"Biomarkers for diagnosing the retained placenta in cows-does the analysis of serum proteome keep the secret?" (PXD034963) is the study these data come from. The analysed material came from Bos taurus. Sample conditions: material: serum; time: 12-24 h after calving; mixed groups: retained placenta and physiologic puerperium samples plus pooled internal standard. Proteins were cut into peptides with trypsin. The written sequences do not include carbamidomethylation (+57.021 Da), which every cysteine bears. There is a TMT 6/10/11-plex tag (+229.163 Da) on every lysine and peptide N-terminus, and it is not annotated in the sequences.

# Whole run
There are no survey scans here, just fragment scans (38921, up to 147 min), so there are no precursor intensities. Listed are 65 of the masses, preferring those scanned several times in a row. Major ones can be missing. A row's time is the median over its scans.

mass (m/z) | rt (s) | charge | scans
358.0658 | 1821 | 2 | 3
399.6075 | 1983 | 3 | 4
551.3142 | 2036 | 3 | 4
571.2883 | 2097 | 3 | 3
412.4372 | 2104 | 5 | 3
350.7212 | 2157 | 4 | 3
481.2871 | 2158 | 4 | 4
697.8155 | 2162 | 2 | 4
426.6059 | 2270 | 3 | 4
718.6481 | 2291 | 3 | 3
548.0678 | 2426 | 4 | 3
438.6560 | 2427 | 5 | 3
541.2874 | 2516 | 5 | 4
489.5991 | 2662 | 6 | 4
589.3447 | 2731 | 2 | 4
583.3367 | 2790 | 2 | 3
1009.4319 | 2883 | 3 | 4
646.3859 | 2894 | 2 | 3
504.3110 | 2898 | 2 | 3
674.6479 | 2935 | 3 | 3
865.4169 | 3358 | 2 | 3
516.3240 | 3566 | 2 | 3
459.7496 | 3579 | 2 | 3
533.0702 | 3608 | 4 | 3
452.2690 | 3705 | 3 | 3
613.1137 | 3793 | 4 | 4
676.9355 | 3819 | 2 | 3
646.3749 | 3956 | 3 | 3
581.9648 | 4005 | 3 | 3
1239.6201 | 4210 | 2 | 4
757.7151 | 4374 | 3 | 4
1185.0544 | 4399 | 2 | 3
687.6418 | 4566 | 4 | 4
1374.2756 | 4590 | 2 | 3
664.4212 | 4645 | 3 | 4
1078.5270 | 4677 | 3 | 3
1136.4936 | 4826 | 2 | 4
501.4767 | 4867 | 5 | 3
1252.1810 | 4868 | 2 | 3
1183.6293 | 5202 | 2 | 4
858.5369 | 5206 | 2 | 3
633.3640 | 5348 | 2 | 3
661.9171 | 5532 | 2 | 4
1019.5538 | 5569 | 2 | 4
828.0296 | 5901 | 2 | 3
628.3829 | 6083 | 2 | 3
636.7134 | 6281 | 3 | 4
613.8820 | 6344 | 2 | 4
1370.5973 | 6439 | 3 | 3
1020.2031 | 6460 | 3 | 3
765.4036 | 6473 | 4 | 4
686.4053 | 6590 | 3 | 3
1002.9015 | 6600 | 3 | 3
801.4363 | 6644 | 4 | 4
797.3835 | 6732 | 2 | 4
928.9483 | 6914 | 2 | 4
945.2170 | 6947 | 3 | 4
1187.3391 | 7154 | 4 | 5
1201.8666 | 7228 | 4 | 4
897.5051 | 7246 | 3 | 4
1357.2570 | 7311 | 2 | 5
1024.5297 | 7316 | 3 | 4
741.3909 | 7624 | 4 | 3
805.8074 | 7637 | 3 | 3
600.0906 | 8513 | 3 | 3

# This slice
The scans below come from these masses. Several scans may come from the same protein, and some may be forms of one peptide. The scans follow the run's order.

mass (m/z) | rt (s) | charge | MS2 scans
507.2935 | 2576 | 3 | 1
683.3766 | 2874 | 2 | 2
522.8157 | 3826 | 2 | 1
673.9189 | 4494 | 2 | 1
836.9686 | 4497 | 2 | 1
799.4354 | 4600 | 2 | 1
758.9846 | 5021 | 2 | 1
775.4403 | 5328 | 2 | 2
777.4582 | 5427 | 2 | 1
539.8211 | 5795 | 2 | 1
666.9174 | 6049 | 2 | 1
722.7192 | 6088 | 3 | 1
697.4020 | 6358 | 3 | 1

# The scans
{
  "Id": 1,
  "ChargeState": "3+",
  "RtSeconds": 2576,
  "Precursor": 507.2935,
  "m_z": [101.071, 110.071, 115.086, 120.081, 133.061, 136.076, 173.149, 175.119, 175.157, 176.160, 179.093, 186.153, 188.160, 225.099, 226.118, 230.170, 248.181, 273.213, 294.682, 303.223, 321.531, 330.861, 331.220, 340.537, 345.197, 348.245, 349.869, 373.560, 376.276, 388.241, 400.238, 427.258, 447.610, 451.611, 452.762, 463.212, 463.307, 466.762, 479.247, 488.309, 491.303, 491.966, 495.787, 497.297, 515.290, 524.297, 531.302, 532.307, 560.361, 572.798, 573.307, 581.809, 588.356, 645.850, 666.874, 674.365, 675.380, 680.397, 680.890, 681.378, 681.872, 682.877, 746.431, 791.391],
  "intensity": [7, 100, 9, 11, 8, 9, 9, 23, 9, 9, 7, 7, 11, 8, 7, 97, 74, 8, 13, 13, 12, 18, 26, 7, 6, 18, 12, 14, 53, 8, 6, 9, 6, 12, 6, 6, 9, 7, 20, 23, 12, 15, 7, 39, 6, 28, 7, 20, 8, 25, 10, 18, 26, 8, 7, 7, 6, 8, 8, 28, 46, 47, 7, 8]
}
Marked peaks:
101.071 → imm. Q
136.076 → imm. Y
230.170 → tag ion
294.682 → y_3^2+
376.276 → y_1
466.762 → b_6^2+
491.303 → y_2
515.290 → b_7^2+
532.307 → b_2-17
572.798 → b_8^2+
588.356 → y_3
746.431 → y_5
Potential peptides:
1) YRPQASPDK - high, 98%
From: Apolipoprotein B (APOB, E1BNR0)

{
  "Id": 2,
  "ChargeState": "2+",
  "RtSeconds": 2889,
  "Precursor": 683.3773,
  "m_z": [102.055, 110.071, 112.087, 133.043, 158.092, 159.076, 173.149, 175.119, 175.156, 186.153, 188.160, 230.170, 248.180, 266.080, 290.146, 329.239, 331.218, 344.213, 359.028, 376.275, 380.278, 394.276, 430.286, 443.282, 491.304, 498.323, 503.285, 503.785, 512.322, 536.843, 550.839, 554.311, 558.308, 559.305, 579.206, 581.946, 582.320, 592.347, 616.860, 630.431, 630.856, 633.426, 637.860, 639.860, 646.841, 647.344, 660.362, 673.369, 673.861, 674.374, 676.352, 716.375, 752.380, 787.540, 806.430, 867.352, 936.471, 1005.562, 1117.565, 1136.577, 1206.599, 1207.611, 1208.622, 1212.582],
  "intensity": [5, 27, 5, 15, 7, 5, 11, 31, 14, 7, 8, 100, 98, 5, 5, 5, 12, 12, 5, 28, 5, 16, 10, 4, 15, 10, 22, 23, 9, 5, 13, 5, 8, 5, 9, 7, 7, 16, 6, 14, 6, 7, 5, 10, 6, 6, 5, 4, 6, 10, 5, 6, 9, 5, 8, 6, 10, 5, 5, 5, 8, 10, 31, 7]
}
Marked peaks:
112.087 → imm. R-17
158.092 → y_1-17
175.119 → y_1
230.170 → tag ion
344.213 → b_1
443.282 → b_2
558.308 → b_3
673.369 → p-18^2+
673.861 → p-17^2+
716.375 → b_5
806.430 → y_8
Potential peptides:
1) NVDASVTTTAR as its M+2 isotope - medium, 70%
2) TVKPSECS - very low, 10%
3) other - very low, 20%
From: Apolipoprotein B (APOB, E1BNR0), if the peptide is right

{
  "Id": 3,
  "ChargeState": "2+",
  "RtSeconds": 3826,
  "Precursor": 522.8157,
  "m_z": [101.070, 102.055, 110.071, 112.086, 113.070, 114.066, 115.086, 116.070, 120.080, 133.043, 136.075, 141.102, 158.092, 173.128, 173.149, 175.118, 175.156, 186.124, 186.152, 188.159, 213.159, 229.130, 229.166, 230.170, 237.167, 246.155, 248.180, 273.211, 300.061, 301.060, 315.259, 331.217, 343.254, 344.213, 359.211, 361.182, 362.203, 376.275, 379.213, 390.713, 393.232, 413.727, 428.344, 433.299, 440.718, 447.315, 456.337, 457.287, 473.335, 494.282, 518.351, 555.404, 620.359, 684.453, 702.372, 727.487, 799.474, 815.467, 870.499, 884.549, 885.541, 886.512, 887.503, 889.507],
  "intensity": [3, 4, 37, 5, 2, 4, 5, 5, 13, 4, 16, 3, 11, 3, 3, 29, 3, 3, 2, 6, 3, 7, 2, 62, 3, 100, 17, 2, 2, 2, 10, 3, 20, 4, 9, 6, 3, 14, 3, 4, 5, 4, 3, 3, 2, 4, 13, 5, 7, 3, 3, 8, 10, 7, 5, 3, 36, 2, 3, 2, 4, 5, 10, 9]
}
Marked peaks:
102.055 → imm. E
112.086 → imm. R-17
158.092 → y_1-17
175.118 → y_1
213.159 → int LV
229.130 → y_2-17
230.170 → tag ion
246.155 → y_2
315.259 → a_1
343.254 → b_1
361.182 → y_3
428.344 → a_2
456.337 → b_2
555.404 → b_3
684.453 → b_4
702.372 → y_6
799.474 → b_5
Potential peptides:
1) LLVEDAR - high, 98%
From: Apolipoprotein B (APOB, E1BNR0)

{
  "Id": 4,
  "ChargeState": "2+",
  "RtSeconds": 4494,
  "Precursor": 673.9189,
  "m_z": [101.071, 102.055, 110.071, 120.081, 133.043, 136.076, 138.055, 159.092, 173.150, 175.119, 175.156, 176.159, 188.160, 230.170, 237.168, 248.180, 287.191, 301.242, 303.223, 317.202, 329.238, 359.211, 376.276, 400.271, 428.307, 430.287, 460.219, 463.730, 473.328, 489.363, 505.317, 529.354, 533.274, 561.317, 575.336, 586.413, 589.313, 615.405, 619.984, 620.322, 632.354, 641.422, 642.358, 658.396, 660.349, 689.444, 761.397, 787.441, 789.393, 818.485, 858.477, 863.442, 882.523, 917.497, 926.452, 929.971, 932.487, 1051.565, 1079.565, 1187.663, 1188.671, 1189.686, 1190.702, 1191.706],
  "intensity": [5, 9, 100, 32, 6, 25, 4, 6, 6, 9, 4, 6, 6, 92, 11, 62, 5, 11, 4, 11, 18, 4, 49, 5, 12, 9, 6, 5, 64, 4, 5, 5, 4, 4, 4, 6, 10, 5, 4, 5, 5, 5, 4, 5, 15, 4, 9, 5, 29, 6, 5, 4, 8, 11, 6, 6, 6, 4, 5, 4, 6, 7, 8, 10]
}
Marked peaks:
102.055 → imm. E
230.170 → tag ion
317.202 → b_1
376.276 → y_1
430.287 → b_2
489.363 → y_2
529.354 → b_3
658.396 → b_4
689.444 → y_4
787.441 → b_5
818.485 → y_5
858.477 → b_6
Potential peptides:
1) SLVEEALK - fairly high, 90%
From: Apolipoprotein B (APOB, E1BNR0)

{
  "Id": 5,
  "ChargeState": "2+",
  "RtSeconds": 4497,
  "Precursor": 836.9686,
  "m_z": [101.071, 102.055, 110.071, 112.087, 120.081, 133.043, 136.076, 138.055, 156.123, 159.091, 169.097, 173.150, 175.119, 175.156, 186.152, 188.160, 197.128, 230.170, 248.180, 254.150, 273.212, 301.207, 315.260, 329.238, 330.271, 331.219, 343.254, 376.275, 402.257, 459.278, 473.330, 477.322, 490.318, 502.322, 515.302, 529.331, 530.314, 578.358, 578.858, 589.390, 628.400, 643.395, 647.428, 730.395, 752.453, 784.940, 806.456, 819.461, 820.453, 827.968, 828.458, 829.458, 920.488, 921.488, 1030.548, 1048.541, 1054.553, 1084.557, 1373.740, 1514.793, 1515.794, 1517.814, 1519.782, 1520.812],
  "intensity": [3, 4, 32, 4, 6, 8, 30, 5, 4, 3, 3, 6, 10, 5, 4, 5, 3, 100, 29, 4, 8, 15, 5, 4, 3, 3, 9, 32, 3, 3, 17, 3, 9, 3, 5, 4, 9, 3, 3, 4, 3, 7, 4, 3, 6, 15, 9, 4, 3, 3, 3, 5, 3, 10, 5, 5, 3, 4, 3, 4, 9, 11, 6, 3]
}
Marked peaks:
136.076 → imm. Y
230.170 → tag ion
273.212 → a_1
301.207 → b_1
376.275 → y_1
402.257 → b_2
459.278 → b_3
490.318 → y_2
502.322 → a_4
530.314 → b_4
589.390 → y_3
643.395 → b_5
752.453 → y_4
806.456 → b_6
827.968 → p-18^2+
828.458 → p-17^2+
921.488 → b_7
1030.548 → y_6
1084.557 → b_8
Potential peptides:
1) ATGALYDYVNK - high, 99%
From: Apolipoprotein B (APOB, E1BNR0)

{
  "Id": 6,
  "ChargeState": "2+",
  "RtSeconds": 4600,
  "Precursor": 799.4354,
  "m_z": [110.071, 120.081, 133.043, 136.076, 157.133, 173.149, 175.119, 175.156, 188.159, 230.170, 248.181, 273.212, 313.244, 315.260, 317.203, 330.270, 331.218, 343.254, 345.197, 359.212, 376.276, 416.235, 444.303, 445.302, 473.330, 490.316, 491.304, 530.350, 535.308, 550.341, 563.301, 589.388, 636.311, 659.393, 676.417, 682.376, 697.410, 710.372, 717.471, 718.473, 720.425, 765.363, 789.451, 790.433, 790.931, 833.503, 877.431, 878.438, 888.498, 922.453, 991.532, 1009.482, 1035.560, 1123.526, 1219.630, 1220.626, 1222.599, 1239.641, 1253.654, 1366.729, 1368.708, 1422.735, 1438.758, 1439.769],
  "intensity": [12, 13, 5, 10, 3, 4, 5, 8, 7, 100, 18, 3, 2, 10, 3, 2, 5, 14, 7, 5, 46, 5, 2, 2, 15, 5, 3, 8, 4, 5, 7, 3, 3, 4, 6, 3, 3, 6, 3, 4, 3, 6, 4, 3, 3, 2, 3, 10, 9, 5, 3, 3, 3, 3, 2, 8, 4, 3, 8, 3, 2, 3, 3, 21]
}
Marked peaks:
120.081 → imm. F
230.170 → tag ion
331.218 → a_1
359.212 → b_1
376.276 → y_1
416.235 → b_2
490.316 → y_2
535.308 → a_3
563.301 → b_3
589.388 → y_3
659.393 → y_4-17
676.417 → y_4
682.376 → a_4
710.372 → b_4
790.433 → p-18^2+
790.931 → p-17^2+
888.498 → y_6
922.453 → b_6
1009.482 → b_7
1035.560 → y_7
1222.599 → b_9
1239.641 → y_9
Potential peptides:
1) EGFFPDSVNK - fairly high, 95%
From: Apolipoprotein B (APOB, E1BNR0)

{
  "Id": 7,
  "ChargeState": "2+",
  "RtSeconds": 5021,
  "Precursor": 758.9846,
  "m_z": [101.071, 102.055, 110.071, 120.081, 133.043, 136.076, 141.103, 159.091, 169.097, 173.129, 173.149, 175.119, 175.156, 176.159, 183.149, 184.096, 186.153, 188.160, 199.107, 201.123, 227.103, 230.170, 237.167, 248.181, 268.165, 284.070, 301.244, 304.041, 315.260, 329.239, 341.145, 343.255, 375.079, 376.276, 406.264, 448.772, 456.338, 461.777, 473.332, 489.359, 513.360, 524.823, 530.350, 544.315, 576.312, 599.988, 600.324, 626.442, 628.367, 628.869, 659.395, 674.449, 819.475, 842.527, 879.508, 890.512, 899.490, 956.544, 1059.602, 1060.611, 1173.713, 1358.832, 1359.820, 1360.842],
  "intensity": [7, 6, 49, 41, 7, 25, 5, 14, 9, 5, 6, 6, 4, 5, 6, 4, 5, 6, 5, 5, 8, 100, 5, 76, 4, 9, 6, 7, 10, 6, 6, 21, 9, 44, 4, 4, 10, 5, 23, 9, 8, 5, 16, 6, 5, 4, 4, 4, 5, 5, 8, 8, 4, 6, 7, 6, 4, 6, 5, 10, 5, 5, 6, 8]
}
Marked peaks:
230.170 → tag ion
315.260 → a_1
343.255 → b_1
376.276 → y_1
456.338 → b_2
489.359 → y_2
513.360 → b_3
626.442 → b_4
674.449 → y_4
842.527 → b_6
890.512 → y_6
1060.611 → y_8
1173.713 → y_9
Potential peptides:
1) LIGLTDNALK as its M+1 isotope - high, 99%
From: Apolipoprotein B (APOB, E1BNR0)

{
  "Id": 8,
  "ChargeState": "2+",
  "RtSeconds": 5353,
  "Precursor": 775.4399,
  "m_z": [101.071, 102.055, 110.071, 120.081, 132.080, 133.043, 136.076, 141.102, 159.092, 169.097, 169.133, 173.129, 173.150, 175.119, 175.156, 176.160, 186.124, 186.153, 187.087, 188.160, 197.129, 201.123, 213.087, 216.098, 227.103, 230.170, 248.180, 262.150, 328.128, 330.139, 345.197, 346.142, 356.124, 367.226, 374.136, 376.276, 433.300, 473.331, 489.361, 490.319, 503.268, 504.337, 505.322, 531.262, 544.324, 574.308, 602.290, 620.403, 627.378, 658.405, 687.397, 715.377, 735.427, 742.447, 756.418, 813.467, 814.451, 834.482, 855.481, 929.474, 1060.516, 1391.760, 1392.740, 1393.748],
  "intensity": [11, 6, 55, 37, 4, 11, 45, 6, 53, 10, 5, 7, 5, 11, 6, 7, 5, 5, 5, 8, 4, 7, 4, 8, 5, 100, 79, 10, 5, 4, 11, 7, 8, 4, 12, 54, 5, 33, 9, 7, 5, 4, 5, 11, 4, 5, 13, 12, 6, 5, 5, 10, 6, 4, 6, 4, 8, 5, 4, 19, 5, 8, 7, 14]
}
Marked peaks:
102.055 → imm. E
230.170 → tag ion
345.197 → b_1
376.276 → y_1
489.361 → y_2
503.268 → a_3
531.262 → b_3
602.290 → b_4
620.403 → y_3
715.377 → b_5
735.427 → y_4
814.451 → b_6
834.482 → y_5
929.474 → b_7
1060.516 → b_8
Potential peptides:
1) DGEALVDMLK as its M+1 isotope - high, 99%
From: Apolipoprotein B (APOB, E1BNR0)

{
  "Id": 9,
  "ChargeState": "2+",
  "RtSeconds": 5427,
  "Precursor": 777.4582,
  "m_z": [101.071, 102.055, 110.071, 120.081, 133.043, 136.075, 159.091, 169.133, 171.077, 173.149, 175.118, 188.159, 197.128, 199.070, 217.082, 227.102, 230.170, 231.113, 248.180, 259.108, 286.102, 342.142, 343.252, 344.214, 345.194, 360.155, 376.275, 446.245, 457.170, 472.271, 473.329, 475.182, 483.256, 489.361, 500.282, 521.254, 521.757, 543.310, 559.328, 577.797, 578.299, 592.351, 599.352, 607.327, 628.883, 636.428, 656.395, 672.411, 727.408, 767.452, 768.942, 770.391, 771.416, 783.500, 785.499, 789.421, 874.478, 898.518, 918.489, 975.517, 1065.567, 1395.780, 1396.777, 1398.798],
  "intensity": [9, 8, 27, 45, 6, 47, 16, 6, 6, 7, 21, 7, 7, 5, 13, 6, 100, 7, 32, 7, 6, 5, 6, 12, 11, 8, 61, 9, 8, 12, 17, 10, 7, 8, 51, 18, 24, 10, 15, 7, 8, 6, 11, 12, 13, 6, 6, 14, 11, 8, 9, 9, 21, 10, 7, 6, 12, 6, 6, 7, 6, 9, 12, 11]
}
Marked peaks:
101.071 → imm. Q
120.081 → imm. F
230.170 → tag ion
344.214 → b_1
376.275 → y_1
472.271 → b_2
489.361 → y_2
543.310 → b_3
636.428 → y_3
656.395 → b_4
768.942 → p-17^2+
771.416 → b_5
783.500 → y_4
898.518 → y_5
918.489 → b_6
1065.567 → b_7
Potential peptides:
1) NQALDFFIK - high, 99%
From: Apolipoprotein B (APOB, E1BNR0)

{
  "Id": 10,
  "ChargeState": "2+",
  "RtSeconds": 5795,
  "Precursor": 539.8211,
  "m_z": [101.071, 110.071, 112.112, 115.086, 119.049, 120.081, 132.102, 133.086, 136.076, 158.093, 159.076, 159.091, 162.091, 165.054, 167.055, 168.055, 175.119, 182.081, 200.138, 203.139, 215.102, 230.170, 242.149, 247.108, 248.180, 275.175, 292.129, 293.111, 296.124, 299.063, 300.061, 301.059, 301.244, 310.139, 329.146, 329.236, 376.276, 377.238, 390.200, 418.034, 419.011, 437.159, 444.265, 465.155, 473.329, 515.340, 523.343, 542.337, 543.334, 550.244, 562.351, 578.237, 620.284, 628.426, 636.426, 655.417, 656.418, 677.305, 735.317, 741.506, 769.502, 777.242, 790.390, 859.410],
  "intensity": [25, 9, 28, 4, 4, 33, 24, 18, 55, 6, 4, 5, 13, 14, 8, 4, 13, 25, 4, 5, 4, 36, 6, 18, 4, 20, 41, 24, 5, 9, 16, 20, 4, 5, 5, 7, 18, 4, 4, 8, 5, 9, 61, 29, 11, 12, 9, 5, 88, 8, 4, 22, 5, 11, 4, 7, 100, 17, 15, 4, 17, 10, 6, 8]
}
Marked peaks:
101.071 → imm. Q
136.076 → imm. Y
182.081 → y_1
230.170 → tag ion
292.129 → y_2-18
293.111 → y_2-17
301.244 → a_1
310.139 → y_2
329.236 → b_1
444.265 → b_2
515.340 → a_3
543.334 → b_3
628.426 → a_4
656.418 → b_4
741.506 → a_5
769.502 → b_5
Potential peptides:
1) VDVLIQY - high, 99%
From: Apolipoprotein B (APOB, E1BNR0)

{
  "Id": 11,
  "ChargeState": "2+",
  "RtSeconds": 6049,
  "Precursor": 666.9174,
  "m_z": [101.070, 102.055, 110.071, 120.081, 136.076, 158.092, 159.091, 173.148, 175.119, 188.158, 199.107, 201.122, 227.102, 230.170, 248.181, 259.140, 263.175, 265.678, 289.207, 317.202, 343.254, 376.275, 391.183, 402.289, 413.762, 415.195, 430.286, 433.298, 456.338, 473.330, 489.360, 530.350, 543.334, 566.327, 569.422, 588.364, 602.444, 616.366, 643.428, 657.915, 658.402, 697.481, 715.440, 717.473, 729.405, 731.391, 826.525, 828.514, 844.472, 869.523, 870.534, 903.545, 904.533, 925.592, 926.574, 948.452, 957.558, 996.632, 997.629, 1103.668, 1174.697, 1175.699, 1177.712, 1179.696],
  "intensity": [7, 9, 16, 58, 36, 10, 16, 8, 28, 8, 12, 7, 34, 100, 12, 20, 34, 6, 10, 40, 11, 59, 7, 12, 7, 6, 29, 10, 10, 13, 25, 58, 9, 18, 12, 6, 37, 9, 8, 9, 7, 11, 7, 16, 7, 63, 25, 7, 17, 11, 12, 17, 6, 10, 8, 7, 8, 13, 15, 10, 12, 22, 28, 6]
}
Marked peaks:
159.091 → imm. W
230.170 → tag ion
289.207 → a_1
317.202 → b_1
376.275 → y_1
402.289 → a_2
415.195 → int LWD
430.286 → b_2
489.360 → y_2
602.444 → y_3
616.366 → b_3
657.915 → p-18^2+
658.402 → p-17^2+
717.473 → y_4
731.391 → b_4
844.472 → b_5
903.545 → y_5
957.558 → b_6
Potential peptides:
1) SLWDLLK - high, 99%
From: Apolipoprotein B (APOB, E1BNR0)

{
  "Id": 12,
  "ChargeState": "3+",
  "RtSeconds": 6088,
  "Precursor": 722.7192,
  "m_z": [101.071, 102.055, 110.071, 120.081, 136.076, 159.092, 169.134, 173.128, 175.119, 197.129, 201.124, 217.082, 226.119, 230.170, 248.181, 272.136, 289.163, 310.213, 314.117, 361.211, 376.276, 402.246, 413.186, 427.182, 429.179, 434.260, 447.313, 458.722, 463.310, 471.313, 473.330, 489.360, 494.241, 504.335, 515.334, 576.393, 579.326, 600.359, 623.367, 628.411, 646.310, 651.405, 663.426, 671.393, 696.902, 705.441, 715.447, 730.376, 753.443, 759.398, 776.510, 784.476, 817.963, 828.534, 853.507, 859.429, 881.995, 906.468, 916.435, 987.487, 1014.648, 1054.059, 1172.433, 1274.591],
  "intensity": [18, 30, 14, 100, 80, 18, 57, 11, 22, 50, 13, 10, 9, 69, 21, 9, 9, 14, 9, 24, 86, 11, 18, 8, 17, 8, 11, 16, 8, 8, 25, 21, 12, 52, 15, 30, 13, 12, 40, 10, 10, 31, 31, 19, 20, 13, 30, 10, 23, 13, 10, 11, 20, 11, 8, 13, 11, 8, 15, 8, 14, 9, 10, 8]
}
Marked peaks:
101.071 → imm. Q
102.055 → imm. E
120.081 → imm. F
175.119 → y_1
230.170 → tag ion
272.136 → y_2-17
289.163 → y_2
471.313 → b_2
600.359 → b_3
646.310 → y_5
671.393 → b_4
759.398 → y_6
784.476 → b_5
906.468 → y_7
Potential peptides:
1) QLEALSFNQFLEEVNR - high, 99%
From: Apolipoprotein B (APOB, E1BNR0)

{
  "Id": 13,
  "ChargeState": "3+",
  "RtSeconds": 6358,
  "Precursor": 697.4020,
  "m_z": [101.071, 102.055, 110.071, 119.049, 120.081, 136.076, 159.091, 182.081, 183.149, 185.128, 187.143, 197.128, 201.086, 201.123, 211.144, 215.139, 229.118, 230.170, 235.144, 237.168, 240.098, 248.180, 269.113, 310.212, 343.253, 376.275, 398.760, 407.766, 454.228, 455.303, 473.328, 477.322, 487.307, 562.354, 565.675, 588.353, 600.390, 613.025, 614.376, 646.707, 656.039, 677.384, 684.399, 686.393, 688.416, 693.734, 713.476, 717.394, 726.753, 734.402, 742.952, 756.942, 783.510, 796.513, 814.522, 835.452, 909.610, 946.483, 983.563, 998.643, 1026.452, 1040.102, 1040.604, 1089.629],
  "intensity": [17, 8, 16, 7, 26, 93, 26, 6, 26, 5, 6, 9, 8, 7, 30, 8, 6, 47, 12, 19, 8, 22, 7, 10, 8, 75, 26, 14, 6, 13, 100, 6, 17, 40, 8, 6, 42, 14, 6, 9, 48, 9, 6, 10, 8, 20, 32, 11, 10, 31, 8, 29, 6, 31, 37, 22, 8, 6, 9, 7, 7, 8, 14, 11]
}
Marked peaks:
101.071 → imm. Q
102.055 → imm. E
159.091 → imm. W
230.170 → tag ion
376.275 → y_1
487.307 → b_3
562.354 → y_2
600.390 → b_4
677.384 → y_3
713.476 → b_5
734.402 → y_4
796.513 → b_6-18
814.522 → b_6
835.452 → y_5
946.483 → y_6-17
998.643 → b_8
Potential peptides:
1) VSALLTLAEQTGDWK - high, 99%
From: Apolipoprotein B (APOB, E1BNR0)

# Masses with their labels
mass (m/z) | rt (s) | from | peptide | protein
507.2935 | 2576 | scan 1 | YRPQASPDK | APOB
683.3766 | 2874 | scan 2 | NVDASVTTTAR as its M+2 isotope (uncertain) | APOB, if the peptide is right
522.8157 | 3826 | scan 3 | LLVEDAR | APOB
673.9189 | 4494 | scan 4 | SLVEEALK | APOB
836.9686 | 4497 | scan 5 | ATGALYDYVNK | APOB
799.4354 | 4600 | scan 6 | EGFFPDSVNK | APOB
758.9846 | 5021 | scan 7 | LIGLTDNALK as its M+1 isotope | APOB
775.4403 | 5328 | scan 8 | DGEALVDMLK as its M+1 isotope | APOB
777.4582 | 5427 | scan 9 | NQALDFFIK | APOB
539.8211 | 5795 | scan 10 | VDVLIQY | APOB
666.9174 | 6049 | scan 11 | SLWDLLK | APOB
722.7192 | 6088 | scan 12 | QLEALSFNQFLEEVNR | APOB
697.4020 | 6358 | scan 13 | VSALLTLAEQTGDWK | APOB

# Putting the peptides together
- Scans 1, 3, 4, 5, 6, 7, 8, 9, 10, 11, 12 and 13: 12 peptides of Apolipoprotein B (APOB, E1BNR0). These scans cover residues 610-617, 705-714, 1022-1031, 1965-1979, 2384-2409, 2459-2465, 3204-3212, 3675-3681, 3786-3792, 4019-4027 and 4070-4080 of its 4567 residues. Scan 2 may belong here too.